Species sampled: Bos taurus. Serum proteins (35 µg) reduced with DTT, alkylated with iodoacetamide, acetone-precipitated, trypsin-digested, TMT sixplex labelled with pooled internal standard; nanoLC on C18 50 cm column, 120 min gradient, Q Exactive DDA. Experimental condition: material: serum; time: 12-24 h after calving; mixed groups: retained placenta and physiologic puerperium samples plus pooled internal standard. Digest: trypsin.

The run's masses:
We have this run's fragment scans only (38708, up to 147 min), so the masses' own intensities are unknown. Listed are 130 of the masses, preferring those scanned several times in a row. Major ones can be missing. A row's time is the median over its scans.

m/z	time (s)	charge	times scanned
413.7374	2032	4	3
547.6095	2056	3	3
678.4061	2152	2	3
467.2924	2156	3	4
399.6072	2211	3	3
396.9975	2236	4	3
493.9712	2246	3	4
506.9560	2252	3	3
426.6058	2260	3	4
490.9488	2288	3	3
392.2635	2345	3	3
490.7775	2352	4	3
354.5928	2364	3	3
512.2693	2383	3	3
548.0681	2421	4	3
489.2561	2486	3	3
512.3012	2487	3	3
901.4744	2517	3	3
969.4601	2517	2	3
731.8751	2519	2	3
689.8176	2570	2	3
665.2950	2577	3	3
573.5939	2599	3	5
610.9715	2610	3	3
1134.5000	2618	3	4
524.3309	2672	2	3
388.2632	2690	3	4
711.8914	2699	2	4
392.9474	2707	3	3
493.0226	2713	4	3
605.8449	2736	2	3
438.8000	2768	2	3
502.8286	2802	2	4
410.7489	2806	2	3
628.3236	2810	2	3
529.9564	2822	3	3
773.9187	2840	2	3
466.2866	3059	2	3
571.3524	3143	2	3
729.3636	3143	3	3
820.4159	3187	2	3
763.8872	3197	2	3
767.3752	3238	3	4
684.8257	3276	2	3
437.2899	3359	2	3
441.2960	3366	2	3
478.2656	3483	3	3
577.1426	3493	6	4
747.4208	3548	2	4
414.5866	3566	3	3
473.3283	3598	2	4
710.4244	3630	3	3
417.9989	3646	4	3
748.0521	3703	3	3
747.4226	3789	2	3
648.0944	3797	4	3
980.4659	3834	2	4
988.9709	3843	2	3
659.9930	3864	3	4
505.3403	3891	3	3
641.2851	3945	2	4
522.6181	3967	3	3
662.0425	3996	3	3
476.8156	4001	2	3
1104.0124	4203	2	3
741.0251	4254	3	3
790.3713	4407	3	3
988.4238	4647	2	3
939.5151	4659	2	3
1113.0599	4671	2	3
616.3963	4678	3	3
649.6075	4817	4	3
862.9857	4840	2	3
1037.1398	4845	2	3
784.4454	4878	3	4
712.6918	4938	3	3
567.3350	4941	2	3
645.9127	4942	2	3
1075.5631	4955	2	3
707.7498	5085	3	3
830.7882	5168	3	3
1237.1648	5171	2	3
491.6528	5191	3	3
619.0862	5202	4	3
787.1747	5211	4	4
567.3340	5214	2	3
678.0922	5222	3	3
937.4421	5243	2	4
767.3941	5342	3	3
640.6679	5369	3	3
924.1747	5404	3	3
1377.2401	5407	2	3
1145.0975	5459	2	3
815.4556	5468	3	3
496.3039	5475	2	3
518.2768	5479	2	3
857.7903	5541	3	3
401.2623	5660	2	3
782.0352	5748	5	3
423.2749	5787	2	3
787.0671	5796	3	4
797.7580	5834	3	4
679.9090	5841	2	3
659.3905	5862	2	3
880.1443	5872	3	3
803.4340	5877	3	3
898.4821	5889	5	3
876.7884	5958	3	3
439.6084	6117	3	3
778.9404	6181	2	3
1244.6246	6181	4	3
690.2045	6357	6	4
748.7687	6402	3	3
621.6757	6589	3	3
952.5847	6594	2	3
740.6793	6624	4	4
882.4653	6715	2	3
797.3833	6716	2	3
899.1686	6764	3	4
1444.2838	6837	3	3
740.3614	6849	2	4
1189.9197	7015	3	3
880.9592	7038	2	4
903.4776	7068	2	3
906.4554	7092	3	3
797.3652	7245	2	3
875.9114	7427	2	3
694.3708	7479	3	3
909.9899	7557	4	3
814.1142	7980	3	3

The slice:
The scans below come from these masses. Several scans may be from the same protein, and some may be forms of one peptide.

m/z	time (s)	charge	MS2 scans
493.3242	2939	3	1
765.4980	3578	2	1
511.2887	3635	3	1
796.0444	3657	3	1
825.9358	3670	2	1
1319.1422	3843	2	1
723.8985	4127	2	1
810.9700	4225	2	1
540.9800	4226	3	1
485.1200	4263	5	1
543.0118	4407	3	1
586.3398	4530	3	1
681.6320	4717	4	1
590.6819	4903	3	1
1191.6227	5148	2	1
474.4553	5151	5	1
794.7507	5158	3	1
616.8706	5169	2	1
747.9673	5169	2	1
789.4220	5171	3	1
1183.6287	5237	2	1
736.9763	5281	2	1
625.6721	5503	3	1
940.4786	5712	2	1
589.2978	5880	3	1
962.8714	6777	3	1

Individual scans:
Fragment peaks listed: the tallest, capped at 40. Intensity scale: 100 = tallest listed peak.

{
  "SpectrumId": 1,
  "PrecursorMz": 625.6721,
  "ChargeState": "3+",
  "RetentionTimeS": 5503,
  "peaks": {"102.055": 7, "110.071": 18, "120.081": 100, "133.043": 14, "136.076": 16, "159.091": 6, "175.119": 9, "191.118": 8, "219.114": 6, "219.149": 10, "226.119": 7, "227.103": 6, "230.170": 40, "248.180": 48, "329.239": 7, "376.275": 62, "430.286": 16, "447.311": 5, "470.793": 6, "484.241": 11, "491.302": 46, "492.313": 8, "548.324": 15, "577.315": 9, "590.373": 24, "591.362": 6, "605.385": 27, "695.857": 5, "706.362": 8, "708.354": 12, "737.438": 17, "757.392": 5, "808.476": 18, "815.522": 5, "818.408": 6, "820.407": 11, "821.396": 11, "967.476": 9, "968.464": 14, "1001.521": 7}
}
Labelled peaks: 376.275 (y(1)); 491.302 (y(2)); 590.373 (y(3)); 737.438 (y(4)); 808.476 (y(5)); 430.286 (b(2)); 577.315 (b(3)); 706.362 (b(4)); 820.407 (b(5)); 967.476 (b(6)); 191.118 (int AF-CO); 219.114 (int AF); 102.055 (immonium E); 120.081 (immonium F); 230.170 (whole tag)
Best candidate: [TMT6plex]-TVM[Oxidation]ENFVAFVDK[TMT6plex] picked at isotope +1
Probability correct: 45%
Close rivals: [TMT6plex]-TVM[Oxidation]EN[Deamidated]FVAFVDK[TMT6plex] (35%)

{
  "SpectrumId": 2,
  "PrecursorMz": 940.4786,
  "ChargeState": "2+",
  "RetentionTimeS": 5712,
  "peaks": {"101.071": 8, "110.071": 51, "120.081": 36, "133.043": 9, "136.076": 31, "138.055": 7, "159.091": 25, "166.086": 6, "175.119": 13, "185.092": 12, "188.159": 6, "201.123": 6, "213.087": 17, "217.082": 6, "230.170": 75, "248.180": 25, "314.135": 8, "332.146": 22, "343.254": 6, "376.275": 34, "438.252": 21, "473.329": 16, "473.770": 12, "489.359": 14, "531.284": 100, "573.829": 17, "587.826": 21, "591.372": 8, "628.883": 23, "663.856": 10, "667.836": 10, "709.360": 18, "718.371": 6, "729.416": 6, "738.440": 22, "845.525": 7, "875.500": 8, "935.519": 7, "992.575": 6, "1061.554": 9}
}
Labelled peaks: 332.146 (y(3)); 343.254 (b(1)); 591.372 (b(3)); 738.440 (b(4)); 875.500 (b(5)); 1061.554 (b(7)); 531.284 (b(7)(2+)); 587.826 (b(8)(2+)); 667.836 (b(9)(2+)); 718.371 (b(10)(2+)); 217.082 (y(2)-H2O); 314.135 (y(3)-H2O); 709.360 (b(10)-H2O(2+)); 185.092 (int PD-CO); 213.087 (int PD); 110.071 (immonium H); 120.081 (immonium F); 133.043 (immonium C(cam)); 230.170 (whole tag)
Best candidate: [TMT6plex]-LFTFHADIC[Carbamidomethyl]TLPDT
Probability correct: 99%

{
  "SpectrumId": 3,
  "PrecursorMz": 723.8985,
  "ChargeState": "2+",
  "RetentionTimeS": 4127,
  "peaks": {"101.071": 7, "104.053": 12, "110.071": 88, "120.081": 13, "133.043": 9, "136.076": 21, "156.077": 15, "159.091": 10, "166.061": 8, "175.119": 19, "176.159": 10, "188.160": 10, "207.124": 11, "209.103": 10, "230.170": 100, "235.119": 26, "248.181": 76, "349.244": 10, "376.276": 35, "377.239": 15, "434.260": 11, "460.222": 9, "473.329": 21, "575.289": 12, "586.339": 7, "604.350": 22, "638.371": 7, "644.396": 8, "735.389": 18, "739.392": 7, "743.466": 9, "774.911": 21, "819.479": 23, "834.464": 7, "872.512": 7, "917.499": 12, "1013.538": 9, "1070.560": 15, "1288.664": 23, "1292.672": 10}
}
Labelled peaks: 175.119 (y(1)); 575.289 (y(5)); 1013.538 (y(9)); 1070.560 (y(10)); 377.239 (b(1)); 434.260 (b(2)); 644.396 (b(4)); 743.466 (b(5)); 872.512 (b(6)); 349.244 (a(1)); 101.071 (immonium Q); 120.081 (immonium F); 230.170 (whole tag)
Best candidate: [TMT6plex]-FGPLVEQGQSR
Probability correct: 99%

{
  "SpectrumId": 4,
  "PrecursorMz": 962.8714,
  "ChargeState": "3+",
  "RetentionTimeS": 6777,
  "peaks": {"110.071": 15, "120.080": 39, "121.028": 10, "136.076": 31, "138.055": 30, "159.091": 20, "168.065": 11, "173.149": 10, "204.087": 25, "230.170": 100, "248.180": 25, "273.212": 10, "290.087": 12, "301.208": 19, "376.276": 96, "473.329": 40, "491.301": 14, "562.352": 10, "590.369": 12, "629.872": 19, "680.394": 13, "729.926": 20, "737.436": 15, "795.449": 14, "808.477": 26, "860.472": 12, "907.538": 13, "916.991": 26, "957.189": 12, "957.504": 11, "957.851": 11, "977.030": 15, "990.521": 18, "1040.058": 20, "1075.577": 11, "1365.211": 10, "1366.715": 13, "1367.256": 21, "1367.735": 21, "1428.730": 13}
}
Labelled peaks: 376.276 (y(1)); 491.301 (y(2)); 590.369 (y(3)); 737.436 (y(4)); 808.477 (y(5)); 907.538 (y(6)); 1428.730 (y(10)); 301.208 (b(1)); 629.872 (b(7)(2+)); 680.394 (b(8)(2+)); 729.926 (b(9)(2+)); 795.449 (b(10)(2+)); 916.991 (b(12)(2+)); 990.521 (b(13)(2+)); 1040.058 (b(14)(2+)); 1075.577 (b(15)(2+)); 273.212 (a(1)); 957.189 (parent-NH3(3+)); 120.080 (immonium F); 230.170 (whole tag)
Best candidate: [TMT6plex]-ATEEQLK[TMT6plex]TVMENFVAFVDK[TMT6plex]
Probability correct: 99%

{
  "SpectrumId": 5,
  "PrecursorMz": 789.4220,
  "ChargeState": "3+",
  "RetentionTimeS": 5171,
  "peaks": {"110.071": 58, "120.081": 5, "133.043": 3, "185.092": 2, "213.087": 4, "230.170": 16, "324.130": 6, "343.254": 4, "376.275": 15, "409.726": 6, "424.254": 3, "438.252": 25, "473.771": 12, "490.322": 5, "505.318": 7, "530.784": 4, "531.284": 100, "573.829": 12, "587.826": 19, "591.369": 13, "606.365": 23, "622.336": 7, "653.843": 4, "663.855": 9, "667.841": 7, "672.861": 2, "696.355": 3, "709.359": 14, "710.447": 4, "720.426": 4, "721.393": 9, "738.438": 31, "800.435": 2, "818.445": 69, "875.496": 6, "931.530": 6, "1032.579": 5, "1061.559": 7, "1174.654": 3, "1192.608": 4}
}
Compared with scan 2, the neutral mass is about 486.30 Da heavier. Recurring here: scan 2's b(1), b(3), b(4), b(5), b(7), b(7)(2+), b(8)(2+) and b(9)(2+). Shifted by that mass: that scan's y(3) to 818.445 (y(5) here).
Labelled peaks: 376.275 (y(1)); 505.318 (y(2)); 606.365 (y(3)); 721.393 (y(4)); 818.445 (y(5)); 409.726 (y(5)(2+)); 931.530 (y(6)); 1032.579 (y(7)); 1192.608 (y(8)); 343.254 (b(1)); 490.322 (b(2)); 591.369 (b(3)); 738.438 (b(4)); 875.496 (b(5)); 438.252 (b(5)(2+)); 473.771 (b(6)(2+)); 1061.559 (b(7)); 531.284 (b(7)(2+)); 1174.654 (b(8)); 587.826 (b(8)(2+)); 667.841 (b(9)(2+)); 800.435 (y(5)-H2O); 720.426 (b(4)-H2O); 709.359 (b(10)-H2O(2+)); 710.447 (a(4)); 185.092 (int PD-CO); 213.087 (int PD); 324.130 (int HAD); 110.071 (immonium H); 120.081 (immonium F); 133.043 (immonium C(cam)); 230.170 (whole tag)
Best candidate: [TMT6plex]-LFTFHADIC[Carbamidomethyl]TLPDTEK[TMT6plex]
Probability correct: 99%

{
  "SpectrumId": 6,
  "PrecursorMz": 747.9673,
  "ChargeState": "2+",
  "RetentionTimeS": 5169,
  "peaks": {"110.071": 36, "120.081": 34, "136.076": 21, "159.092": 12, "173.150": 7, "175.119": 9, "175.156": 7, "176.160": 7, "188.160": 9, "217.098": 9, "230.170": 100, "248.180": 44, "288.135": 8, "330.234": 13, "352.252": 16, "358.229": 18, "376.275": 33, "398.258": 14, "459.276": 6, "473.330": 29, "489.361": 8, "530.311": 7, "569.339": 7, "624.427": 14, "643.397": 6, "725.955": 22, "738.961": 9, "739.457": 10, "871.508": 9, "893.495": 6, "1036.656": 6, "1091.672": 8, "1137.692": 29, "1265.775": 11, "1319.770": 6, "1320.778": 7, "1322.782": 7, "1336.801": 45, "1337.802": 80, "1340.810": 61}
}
Labelled peaks: 376.275 (y(1)); 489.361 (y(2)); 1036.656 (y(7)); 358.229 (b(1)); 459.276 (b(2)); 530.311 (b(3)); 643.397 (b(4)); 893.495 (b(6)); 330.234 (a(1)); 738.961 (parent-H2O(2+)); 739.457 (parent-NH3(2+)); 230.170 (whole tag)
Best candidate: [TMT6plex]-QTALVELLK[TMT6plex], carrying a sodium ion in place of a proton (+21.982 Da) at an undetermined site
Probability correct: 75%

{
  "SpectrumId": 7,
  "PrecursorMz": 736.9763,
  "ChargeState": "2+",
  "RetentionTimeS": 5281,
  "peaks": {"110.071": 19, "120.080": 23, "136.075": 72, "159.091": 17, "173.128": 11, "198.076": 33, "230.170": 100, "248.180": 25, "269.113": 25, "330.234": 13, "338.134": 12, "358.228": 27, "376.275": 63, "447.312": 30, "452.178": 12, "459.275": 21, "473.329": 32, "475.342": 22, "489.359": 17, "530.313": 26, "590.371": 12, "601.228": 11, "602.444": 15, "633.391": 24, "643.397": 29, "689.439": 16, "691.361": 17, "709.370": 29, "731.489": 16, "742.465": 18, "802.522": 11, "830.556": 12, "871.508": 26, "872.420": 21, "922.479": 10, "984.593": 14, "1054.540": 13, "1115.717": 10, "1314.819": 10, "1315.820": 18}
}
Labelled peaks: 376.275 (y(1)); 489.359 (y(2)); 602.444 (y(3)); 731.489 (y(4)); 830.556 (y(5)); 1115.717 (y(8)); 358.228 (b(1)); 459.275 (b(2)); 530.313 (b(3)); 643.397 (b(4)); 742.465 (b(5)); 871.508 (b(6)); 984.593 (b(7)); 330.234 (a(1)); 230.170 (whole tag)
Best candidate: [TMT6plex]-QTALVELLK[TMT6plex]
Probability correct: 99%

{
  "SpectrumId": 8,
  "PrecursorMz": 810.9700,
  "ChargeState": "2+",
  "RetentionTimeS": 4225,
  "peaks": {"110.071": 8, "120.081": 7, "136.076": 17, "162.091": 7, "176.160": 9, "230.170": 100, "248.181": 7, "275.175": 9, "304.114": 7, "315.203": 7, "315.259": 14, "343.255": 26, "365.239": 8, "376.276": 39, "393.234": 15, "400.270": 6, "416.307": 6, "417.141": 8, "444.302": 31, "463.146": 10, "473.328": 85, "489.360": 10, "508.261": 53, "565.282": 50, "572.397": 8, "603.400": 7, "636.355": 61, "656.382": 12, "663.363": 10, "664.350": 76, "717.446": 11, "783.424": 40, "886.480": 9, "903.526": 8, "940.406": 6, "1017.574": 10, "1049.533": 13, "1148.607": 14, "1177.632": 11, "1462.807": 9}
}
Labelled peaks: 376.276 (y(1)); 473.328 (y(2)); 572.397 (y(3)); 1177.632 (y(8)); 343.255 (b(1)); 444.302 (b(2)); 656.382 (b(4)); 886.480 (b(6)); 1049.533 (b(7)); 1148.607 (b(8)); 717.446 (y(4)-H2O); 315.259 (a(1)); 416.307 (a(2)); 136.076 (immonium Y); 230.170 (whole tag)
Best candidate: [TMT6plex]-LTPDETYVPK[TMT6plex]
Probability correct: 99%

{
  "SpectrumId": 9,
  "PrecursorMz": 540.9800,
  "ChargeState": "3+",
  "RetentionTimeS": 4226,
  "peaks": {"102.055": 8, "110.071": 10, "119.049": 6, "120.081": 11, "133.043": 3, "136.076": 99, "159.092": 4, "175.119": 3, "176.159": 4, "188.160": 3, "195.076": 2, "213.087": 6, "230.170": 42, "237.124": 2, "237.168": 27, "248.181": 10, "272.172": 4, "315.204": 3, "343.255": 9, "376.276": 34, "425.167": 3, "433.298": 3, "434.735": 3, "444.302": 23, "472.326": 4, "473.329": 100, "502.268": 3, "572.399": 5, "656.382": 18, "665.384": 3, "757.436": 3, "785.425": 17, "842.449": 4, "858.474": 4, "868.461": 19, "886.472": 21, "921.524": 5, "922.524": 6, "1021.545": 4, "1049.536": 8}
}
The same neutral mass as scan 8, in a different charge state and at about the same time. The peaks in common include that scan's b(1), b(2), b(4), b(6), b(7), y(1), y(2) and y(3).
Labelled peaks: 376.276 (y(1)); 473.329 (y(2)); 237.168 (y(2)(2+)); 572.399 (y(3)); 343.255 (b(1)); 444.302 (b(2)); 656.382 (b(4)); 785.425 (b(5)); 886.472 (b(6)); 1049.536 (b(7)); 868.461 (b(6)-H2O); 858.474 (a(6)); 1021.545 (a(7)); 213.087 (int PD); 102.055 (immonium E); 136.076 (immonium Y); 230.170 (whole tag)
Best candidate: [TMT6plex]-LTPDETYVPK[TMT6plex]
Probability correct: 99%

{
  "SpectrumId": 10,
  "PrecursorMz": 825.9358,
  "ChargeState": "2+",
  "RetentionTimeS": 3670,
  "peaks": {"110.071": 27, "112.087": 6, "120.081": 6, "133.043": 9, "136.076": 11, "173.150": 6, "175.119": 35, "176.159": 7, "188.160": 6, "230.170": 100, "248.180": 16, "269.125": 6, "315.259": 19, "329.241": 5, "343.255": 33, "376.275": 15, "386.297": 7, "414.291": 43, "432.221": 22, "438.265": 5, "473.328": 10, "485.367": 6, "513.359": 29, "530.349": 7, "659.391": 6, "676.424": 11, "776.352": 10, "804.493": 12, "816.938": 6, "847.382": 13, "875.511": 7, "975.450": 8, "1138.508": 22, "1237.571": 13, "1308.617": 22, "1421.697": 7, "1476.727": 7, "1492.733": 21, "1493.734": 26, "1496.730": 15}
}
Labelled peaks: 175.119 (y(1)); 432.221 (y(4)); 776.352 (y(8)); 847.382 (y(9)); 975.450 (y(10)); 1138.508 (y(11)); 1237.571 (y(12)); 1308.617 (y(13)); 343.255 (b(1)); 414.291 (b(2)); 513.359 (b(3)); 676.424 (b(4)); 804.493 (b(5)); 875.511 (b(6)); 1476.727 (b(13)); 315.259 (a(1)); 386.297 (a(2)); 485.367 (a(3)); 816.938 (parent-H2O(2+)); 112.087 (immonium R-NH3); 136.076 (immonium Y); 230.170 (whole tag)
Best candidate: [TMT6plex]-LAVYQAGASEGAER
Probability correct: 99%

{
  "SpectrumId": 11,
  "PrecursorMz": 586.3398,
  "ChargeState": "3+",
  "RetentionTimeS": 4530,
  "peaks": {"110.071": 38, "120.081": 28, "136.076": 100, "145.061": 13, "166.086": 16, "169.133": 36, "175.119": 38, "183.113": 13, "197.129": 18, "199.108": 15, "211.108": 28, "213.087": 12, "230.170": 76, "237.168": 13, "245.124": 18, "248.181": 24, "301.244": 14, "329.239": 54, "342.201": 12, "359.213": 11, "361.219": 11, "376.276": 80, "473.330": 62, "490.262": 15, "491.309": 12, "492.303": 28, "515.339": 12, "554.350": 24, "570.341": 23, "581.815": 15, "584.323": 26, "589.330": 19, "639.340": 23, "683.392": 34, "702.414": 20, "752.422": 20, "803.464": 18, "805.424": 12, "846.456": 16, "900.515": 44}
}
Labelled peaks: 175.119 (y(1)); 361.219 (y(3)); 490.262 (y(4)); 589.330 (y(5)); 702.414 (y(6)); 803.464 (y(7)); 900.515 (y(8)); 329.239 (b(1)); 570.341 (b(3)); 245.124 (y(2)-NH3); 301.244 (a(1)); 342.201 (int LVE); 230.170 (whole tag)
Best candidate: [TMT6plex]-VP[Oxidation]QVSTPTLVEVSR
Probability correct: 65%

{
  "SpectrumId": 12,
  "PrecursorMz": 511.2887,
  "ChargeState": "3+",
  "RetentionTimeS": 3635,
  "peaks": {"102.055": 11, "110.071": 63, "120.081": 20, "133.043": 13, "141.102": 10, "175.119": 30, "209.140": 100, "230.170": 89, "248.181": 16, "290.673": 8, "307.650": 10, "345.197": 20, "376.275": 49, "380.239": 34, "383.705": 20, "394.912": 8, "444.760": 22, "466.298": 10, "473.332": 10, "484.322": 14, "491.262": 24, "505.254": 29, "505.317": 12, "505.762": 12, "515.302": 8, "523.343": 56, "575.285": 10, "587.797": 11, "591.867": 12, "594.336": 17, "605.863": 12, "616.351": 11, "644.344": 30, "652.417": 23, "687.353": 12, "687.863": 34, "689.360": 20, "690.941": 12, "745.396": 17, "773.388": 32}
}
Labelled peaks: nothing assigned
Best candidate: unidentified

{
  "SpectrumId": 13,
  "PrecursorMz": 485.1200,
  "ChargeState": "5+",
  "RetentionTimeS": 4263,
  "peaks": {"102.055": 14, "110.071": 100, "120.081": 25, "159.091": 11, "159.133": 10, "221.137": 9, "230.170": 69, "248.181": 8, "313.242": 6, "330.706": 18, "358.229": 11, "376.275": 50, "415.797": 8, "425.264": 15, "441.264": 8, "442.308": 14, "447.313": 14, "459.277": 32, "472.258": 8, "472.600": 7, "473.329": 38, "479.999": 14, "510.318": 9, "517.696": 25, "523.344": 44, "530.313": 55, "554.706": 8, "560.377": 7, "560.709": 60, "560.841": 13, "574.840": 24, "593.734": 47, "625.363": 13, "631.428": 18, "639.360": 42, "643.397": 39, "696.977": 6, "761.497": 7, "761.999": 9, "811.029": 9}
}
Compared with scan 7, this peptide measures about 948.63 Da heavier. Shared peaks include that scan's b(1), b(2), b(3), b(4) and y(1).
Labelled peaks: 376.275 (y(1)); 473.329 (y(2)); 415.797 (y(3)(2+)); 442.308 (y(5)(3+)); 479.999 (y(6)(3+)); 517.696 (y(7)(3+)); 560.709 (y(8)(3+)); 593.734 (y(9)(3+)); 631.428 (y(10)(3+)); 358.229 (b(1)); 459.277 (b(2)); 530.313 (b(3)); 643.397 (b(4)); 441.264 (b(2)-H2O); 102.055 (immonium E); 110.071 (immonium H); 230.170 (whole tag)
Best candidate: [TMT6plex]-QTALVELLK[TMT6plex]HK[TMT6plex]PK[TMT6plex]
Probability correct: 99%

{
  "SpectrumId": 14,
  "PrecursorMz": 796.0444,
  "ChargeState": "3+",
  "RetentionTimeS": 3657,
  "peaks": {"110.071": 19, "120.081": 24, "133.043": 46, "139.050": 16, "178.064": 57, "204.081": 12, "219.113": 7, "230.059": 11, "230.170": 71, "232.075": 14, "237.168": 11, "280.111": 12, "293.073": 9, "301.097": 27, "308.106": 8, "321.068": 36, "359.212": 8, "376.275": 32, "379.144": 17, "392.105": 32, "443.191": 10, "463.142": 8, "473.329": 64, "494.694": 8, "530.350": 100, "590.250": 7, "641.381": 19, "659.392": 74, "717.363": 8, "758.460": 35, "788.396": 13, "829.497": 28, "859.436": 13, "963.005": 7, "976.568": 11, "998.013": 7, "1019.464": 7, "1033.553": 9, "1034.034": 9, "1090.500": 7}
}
Labelled peaks: 376.275 (y(1)); 473.329 (y(2)); 237.168 (y(2)(2+)); 530.350 (y(3)); 659.392 (y(4)); 758.460 (y(5)); 829.497 (y(6)); 976.568 (y(7)); 998.013 (y(14)(2+)); 321.068 (b(2)); 392.105 (b(3)); 463.142 (b(4)); 590.250 (b(8)(2+)); 641.381 (y(4)-H2O); 133.043 (a(1)); 293.073 (a(2)); 204.081 (int C[Carbamidomethyl]A-CO); 219.113 (int FA); 232.075 (int C[Carbamidomethyl]A); 280.111 (int C[Carbamidomethyl]F-CO); 308.106 (int C[Carbamidomethyl]F); 379.144 (int AC[Carbamidomethyl]F); 717.363 (int DDK[TMT6plex]E); 120.081 (immonium F); 230.170 (whole tag)
Best candidate: C[Carbamidomethyl]C[Carbamidomethyl]AADDK[TMT6plex]EAC[Carbamidomethyl]FAVEGPK[TMT6plex]
Probability correct: 99%

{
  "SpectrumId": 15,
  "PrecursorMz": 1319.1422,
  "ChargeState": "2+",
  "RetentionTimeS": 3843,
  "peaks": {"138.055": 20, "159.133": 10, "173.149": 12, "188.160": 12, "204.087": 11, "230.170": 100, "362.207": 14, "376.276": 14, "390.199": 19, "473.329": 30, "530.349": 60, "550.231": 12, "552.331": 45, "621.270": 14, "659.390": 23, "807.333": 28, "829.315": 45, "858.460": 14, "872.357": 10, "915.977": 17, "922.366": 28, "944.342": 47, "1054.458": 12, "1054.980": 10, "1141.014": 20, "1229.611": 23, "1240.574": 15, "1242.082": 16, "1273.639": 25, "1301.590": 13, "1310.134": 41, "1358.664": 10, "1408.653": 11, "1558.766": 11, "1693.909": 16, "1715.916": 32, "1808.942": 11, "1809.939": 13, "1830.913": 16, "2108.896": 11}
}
Relative to scan 14, the neutral mass is about 251.16 Da heavier. The peaks in common include that scan's y(1), y(2) and y(3).
Labelled peaks: 376.276 (y(1)); 473.329 (y(2)); 530.349 (y(3)); 1229.611 (y(9)); 1358.664 (y(10)); 1715.916 (y(11)); 858.460 (y(11)(2+)); 1830.913 (y(12)); 915.977 (y(12)(2+)); 390.199 (b(1)); 550.231 (b(2)); 621.270 (b(3)); 807.333 (b(5)); 922.366 (b(6)); 1408.653 (b(8)); 1054.458 (b(14)(2+)); 362.207 (a(1)); 1310.134 (parent-H2O(2+)); 230.170 (whole tag)
Best candidate: [TMT6plex]-C[Carbamidomethyl]C[Carbamidomethyl]AADDK[TMT6plex]EAC[Carbamidomethyl]FAVEGPK[TMT6plex] and a sodium ion in place of a proton (+21.982 Da), position not fixed by the fragments
Probability correct: 90%

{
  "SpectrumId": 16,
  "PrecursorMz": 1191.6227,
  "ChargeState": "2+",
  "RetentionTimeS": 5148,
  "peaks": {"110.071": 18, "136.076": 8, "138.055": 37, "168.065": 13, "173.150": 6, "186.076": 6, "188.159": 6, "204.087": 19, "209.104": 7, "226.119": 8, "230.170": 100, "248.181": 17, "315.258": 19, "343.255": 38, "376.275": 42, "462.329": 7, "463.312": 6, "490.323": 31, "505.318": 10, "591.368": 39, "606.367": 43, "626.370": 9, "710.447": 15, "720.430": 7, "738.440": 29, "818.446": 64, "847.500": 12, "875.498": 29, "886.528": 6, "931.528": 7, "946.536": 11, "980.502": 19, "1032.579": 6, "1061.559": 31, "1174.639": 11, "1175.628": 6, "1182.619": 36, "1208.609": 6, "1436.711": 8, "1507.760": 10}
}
Labelled peaks: nothing assigned
Best candidate: none found

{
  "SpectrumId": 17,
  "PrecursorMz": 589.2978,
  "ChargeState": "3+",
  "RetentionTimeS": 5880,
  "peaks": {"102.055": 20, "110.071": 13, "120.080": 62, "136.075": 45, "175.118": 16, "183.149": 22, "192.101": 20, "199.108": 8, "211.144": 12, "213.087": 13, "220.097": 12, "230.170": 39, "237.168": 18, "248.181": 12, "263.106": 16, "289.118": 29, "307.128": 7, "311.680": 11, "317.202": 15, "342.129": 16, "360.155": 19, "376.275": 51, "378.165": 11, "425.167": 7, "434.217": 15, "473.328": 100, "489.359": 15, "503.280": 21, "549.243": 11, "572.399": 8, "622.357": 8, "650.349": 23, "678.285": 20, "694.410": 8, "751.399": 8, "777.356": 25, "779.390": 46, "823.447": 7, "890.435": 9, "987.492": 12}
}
Labelled peaks: 175.118 (y(1)); 434.217 (y(3)); 549.243 (y(4)); 678.285 (y(5)); 777.356 (y(6)); 890.435 (y(7)); 987.492 (y(8)); 317.202 (b(1)); 503.280 (b(2)); 650.349 (b(3)); 779.390 (b(4)); 622.357 (a(3)); 751.399 (a(4)); 102.055 (immonium E); 120.080 (immonium F); 230.170 (whole tag)
Best candidate: [TMT6plex]-SWFEPLVEDMQR
Probability correct: 99%

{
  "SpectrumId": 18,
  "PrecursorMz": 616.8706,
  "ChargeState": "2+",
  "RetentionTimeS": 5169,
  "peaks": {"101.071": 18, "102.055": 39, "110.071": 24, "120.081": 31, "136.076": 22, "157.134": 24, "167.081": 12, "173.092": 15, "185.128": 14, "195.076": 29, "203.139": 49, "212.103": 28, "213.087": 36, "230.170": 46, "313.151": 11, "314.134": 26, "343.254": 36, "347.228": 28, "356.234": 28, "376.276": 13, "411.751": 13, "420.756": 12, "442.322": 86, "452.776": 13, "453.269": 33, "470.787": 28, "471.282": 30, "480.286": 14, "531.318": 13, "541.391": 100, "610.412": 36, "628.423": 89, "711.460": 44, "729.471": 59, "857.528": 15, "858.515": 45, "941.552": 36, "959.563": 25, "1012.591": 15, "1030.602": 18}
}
Labelled peaks: 203.139 (y(2)); 343.254 (b(1)); 442.322 (b(2)); 541.391 (b(3)); 628.423 (b(4)); 729.471 (b(5)); 858.515 (b(6)); 959.563 (b(7)); 1030.602 (b(8)); 185.128 (y(2)-H2O); 610.412 (b(4)-H2O); 711.460 (b(5)-H2O); 941.552 (b(7)-H2O); 1012.591 (b(8)-H2O); 173.092 (int TA); 230.170 (whole tag)
Best candidate: [TMT6plex]-LVVSTQ[Deamidated]TALA
Probability correct: 98%

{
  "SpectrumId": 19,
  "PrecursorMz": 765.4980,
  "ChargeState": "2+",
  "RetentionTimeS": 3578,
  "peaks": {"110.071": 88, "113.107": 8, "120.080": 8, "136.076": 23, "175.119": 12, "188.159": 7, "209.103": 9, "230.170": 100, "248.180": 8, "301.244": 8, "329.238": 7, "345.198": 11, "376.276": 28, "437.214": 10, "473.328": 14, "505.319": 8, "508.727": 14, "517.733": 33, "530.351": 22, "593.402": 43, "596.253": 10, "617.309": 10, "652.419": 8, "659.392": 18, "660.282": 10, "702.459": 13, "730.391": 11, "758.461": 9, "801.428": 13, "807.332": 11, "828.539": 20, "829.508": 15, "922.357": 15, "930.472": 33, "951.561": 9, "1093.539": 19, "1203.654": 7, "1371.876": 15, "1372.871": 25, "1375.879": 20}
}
Labelled peaks: 376.276 (y(1)); 505.319 (y(2)); 828.539 (y(5)); 593.402 (y(6)(2+)); 345.198 (b(1)); 702.459 (b(2)); 230.170 (whole tag)
Best candidate: [TMT6plex]-DK[TMT6plex]LPLEK[TMT6plex]
Probability correct: 95%

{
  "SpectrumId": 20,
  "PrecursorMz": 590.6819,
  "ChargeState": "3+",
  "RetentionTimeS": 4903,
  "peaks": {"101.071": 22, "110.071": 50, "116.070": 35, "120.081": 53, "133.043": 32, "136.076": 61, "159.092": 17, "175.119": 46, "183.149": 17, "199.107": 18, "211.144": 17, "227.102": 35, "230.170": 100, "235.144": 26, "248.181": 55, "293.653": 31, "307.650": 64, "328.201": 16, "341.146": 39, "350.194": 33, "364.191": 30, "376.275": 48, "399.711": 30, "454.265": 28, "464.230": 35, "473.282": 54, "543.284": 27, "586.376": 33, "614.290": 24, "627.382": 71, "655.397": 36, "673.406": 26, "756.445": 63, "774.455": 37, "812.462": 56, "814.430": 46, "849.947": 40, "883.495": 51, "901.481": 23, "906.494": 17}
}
Labelled peaks: 175.119 (y(1)); 627.382 (y(5)); 812.462 (y(7)); 883.495 (y(8)); 586.376 (b(4)); 673.406 (b(5)); 774.455 (b(6)); 655.397 (b(5)-H2O); 756.445 (b(6)-H2O); 101.071 (immonium Q); 230.170 (whole tag)
Best candidate: [TMT6plex]-AATLSTLAGQPLLER
Probability correct: 99%

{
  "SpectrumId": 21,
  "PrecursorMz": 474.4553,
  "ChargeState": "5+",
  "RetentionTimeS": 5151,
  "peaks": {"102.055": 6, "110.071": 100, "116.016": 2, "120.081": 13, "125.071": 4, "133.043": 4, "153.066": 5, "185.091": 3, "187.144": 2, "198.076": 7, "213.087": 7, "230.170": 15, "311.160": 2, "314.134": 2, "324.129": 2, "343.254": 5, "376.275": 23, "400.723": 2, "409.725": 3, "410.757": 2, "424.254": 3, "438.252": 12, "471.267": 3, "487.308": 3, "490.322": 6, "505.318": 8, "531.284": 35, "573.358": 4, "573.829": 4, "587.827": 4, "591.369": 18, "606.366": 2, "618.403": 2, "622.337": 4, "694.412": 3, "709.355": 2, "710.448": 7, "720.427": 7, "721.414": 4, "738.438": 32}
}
Labelled peaks: 376.275 (y(1)); 505.318 (y(2)); 606.366 (y(3)); 409.725 (y(5)(2+)); 343.254 (b(1)); 490.322 (b(2)); 591.369 (b(3)); 738.438 (b(4)); 438.252 (b(5)(2+)); 531.284 (b(7)(2+)); 587.827 (b(8)(2+)); 487.308 (y(2)-H2O); 400.723 (y(5)-H2O(2+)); 573.358 (b(3)-H2O); 720.427 (b(4)-H2O); 709.355 (b(10)-H2O(2+)); 710.448 (a(4)); 185.091 (int PD-CO); 213.087 (int PD); 314.134 (int PDT); 324.129 (int HAD); 102.055 (immonium E); 110.071 (immonium H); 120.081 (immonium F); 133.043 (immonium C(cam)); 230.170 (whole tag)
Best candidate: [TMT6plex]-LFTFHADIC[Carbamidomethyl]TLPDTEK[TMT6plex] picked at isotope +2
Probability correct: 99%

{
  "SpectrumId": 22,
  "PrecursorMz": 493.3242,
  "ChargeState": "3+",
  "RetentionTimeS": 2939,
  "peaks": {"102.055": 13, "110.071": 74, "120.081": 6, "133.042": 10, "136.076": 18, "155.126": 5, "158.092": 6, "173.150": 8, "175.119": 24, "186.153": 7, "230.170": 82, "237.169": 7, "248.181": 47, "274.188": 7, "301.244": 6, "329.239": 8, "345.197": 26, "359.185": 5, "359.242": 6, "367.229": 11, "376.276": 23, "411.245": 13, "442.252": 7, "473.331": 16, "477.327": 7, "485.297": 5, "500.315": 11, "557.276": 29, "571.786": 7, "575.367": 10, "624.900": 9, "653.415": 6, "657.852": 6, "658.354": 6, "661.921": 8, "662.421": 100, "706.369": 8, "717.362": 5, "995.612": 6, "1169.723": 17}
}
Labelled peaks: 376.276 (y(1)); 477.327 (y(2)); 575.367 (y(6)(2+)); 329.239 (b(1)); 301.244 (a(1)); 102.055 (immonium E); 230.170 (whole tag)
Best candidate: [TMT6plex]-VSEK[TMT6plex]VTK[TMT6plex]
Probability correct: 50%

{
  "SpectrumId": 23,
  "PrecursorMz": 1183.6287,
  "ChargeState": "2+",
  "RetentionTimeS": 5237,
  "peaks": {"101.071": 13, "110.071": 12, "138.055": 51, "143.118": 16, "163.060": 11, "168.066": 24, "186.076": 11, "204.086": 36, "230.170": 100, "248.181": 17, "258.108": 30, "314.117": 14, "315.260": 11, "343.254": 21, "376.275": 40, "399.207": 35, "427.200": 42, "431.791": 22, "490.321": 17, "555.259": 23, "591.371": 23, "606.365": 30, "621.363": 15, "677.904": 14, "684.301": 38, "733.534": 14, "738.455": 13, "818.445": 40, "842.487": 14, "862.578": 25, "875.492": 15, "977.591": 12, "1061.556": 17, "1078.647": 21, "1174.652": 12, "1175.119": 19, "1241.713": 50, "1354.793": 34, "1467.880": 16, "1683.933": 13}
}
Same neutral mass as scan 5, in a different charge state. The peaks in common include that scan's b(2), b(3), b(5), b(7), b(8), y(1), y(3) and y(5).
Labelled peaks: 376.275 (y(1)); 606.365 (y(3)); 818.445 (y(5)); 343.254 (b(1)); 490.321 (b(2)); 591.371 (b(3)); 875.492 (b(5)); 1061.556 (b(7)); 1174.652 (b(8)); 315.260 (a(1)); 1175.119 (parent-NH3(2+)); 110.071 (immonium H); 230.170 (whole tag)
Best candidate: [TMT6plex]-LFTFHADIC[Carbamidomethyl]TLPDTEK[TMT6plex]
Probability correct: 99%

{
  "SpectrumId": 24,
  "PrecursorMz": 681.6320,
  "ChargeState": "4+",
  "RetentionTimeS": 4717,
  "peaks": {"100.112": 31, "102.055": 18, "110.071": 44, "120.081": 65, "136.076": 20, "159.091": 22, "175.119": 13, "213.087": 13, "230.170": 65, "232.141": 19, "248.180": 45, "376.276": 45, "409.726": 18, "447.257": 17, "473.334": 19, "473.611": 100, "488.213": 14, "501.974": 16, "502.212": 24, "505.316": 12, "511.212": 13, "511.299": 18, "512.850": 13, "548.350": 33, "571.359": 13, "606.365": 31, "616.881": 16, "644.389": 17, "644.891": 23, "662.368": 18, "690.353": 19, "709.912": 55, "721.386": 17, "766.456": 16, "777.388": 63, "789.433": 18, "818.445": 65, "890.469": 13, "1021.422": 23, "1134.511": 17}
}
Relative to scan 5, this peptide measures about 357.25 Da heavier. The peaks in common include scan 5's y(1), y(2), y(3), y(4), y(5) and y(5)(2+). Moved by the same mass, divided by the ion's charge: scan 5's b(5)(2+) to 616.881 (b(6)(2+) here), b(7)(2+) to 709.912 (b(8)(2+) here), b(8)(2+) to 766.456 (b(9)(2+) here).
Labelled peaks: 376.276 (y(1)); 505.316 (y(2)); 606.365 (y(3)); 721.386 (y(4)); 818.445 (y(5)); 409.726 (y(5)(2+)); 548.350 (b(5)(2+)); 616.881 (b(6)(2+)); 709.912 (b(8)(2+)); 473.611 (b(8)(3+)); 766.456 (b(9)(2+)); 213.087 (int PD); 102.055 (immonium E); 110.071 (immonium H); 120.081 (immonium F); 230.170 (whole tag)
Best candidate: [TMT6plex]-K[TMT6plex]LFTFHADIC[Carbamidomethyl]TLPDTEK[TMT6plex]
Probability correct: 99%

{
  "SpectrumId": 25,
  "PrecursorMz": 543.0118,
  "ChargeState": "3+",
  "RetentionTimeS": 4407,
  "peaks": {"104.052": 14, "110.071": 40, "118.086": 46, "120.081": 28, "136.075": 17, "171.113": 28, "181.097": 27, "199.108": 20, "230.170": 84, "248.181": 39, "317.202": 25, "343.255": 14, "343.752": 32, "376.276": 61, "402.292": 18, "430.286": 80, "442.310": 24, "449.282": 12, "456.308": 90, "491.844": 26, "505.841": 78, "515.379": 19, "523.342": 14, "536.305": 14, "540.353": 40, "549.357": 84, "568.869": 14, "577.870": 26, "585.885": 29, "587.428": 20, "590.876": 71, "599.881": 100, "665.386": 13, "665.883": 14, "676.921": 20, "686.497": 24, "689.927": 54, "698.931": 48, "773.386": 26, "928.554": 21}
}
Labelled peaks: 118.086 (y(1)); 587.428 (b(1)); 686.497 (b(2)); 343.752 (b(2)(2+)); 456.308 (b(4)(2+)); 505.841 (b(5)(2+)); 549.357 (b(6)(2+)); 599.881 (b(7)(2+)); 698.931 (b(9)(2+)); 540.353 (b(6)-H2O(2+)); 590.876 (b(7)-H2O(2+)); 689.927 (b(9)-H2O(2+)); 171.113 (int TP-CO); 181.097 (int TP-H2O); 199.108 (int TP); 230.170 (whole tag)
Best candidate: [TMT6plex]-K[TMT6plex]VPQVSTPTLV
Probability correct: 99%

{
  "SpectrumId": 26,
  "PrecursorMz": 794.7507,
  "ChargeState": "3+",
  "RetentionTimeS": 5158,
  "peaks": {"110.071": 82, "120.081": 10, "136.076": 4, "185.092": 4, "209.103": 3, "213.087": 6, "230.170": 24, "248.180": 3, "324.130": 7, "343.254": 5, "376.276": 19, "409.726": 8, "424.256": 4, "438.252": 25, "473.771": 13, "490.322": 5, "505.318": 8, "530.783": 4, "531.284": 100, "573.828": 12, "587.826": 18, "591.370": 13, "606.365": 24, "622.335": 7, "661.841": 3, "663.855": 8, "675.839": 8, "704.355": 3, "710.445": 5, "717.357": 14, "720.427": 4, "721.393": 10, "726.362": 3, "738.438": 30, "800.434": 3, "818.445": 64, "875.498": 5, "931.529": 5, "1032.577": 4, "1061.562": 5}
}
Labelled peaks: nothing assigned
Best candidate: no reliable match

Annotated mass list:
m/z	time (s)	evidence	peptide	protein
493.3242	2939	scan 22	[TMT6plex]-VSEK[TMT6plex]VTK[TMT6plex] (uncertain)	ALB, if the peptide is right
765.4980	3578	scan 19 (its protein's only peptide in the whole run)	[TMT6plex]-DK[TMT6plex]LPLEK[TMT6plex]	KAT2B (rests on one peptide)
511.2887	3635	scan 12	unlabelled	-
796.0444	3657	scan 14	C[Carbamidomethyl]C[Carbamidomethyl]AADDK[TMT6plex]EAC[Carbamidomethyl]FAVEGPK[TMT6plex]	ALB
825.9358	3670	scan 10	[TMT6plex]-LAVYQAGASEGAER	APOE
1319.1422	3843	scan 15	[TMT6plex]-C[Carbamidomethyl]C[Carbamidomethyl]AADDK[TMT6plex]EAC[Carbamidomethyl]FAVEGPK[TMT6plex] + a sodium ion in place of a proton (+21.982 Da) (site open)	ALB
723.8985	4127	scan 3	[TMT6plex]-FGPLVEQGQSR	APOE
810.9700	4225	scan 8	[TMT6plex]-LTPDETYVPK[TMT6plex]	ALB
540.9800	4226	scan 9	[TMT6plex]-LTPDETYVPK[TMT6plex]	ALB
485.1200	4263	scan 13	[TMT6plex]-QTALVELLK[TMT6plex]HK[TMT6plex]PK[TMT6plex]	ALB
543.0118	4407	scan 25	[TMT6plex]-K[TMT6plex]VPQVSTPTLV	ALB
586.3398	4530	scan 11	[TMT6plex]-VP[Oxidation]QVSTPTLVEVSR (uncertain)	ALB, if the peptide is right
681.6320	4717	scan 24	[TMT6plex]-K[TMT6plex]LFTFHADIC[Carbamidomethyl]TLPDTEK[TMT6plex]	ALB
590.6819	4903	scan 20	[TMT6plex]-AATLSTLAGQPLLER	APOE
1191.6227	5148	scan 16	unlabelled	-
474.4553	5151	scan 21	[TMT6plex]-LFTFHADIC[Carbamidomethyl]TLPDTEK[TMT6plex] picked at isotope +2	ALB
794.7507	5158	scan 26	unlabelled	-
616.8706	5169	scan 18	[TMT6plex]-LVVSTQ[Deamidated]TALA	ALB
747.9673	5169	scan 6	[TMT6plex]-QTALVELLK[TMT6plex] plus a sodium ion in place of a proton (+21.982 Da), site not determined (uncertain)	ALB, if the peptide is right
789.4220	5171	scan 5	[TMT6plex]-LFTFHADIC[Carbamidomethyl]TLPDTEK[TMT6plex]	ALB
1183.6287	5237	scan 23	[TMT6plex]-LFTFHADIC[Carbamidomethyl]TLPDTEK[TMT6plex]	ALB
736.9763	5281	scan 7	[TMT6plex]-QTALVELLK[TMT6plex]	ALB
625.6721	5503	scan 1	[TMT6plex]-TVM[Oxidation]ENFVAFVDK[TMT6plex] picked at isotope +1 (only a guess)	ALB, if the peptide is right
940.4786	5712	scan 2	[TMT6plex]-LFTFHADIC[Carbamidomethyl]TLPDT	ALB
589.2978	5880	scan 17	[TMT6plex]-SWFEPLVEDMQR	APOE
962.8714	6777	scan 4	[TMT6plex]-ATEEQLK[TMT6plex]TVMENFVAFVDK[TMT6plex]	ALB

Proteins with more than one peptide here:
- Scans 2, 4, 5, 7, 8, 9, 13, 14, 15, 18, 21, 23, 24 and 25: 10 peptides of Albumin (ALB, P02769). These scans cover residues 437-447, 514-523, 528-544 and 549-607 of its 607 residues. Scans 1, 6, 11 and 22 may belong here too.
- Scans 3, 10, 17 and 20: 4 peptides of Apolipoprotein E (APOE, Q03247). These scans cover residues 176-189, 198-223 and 280-291 of its 316 residues.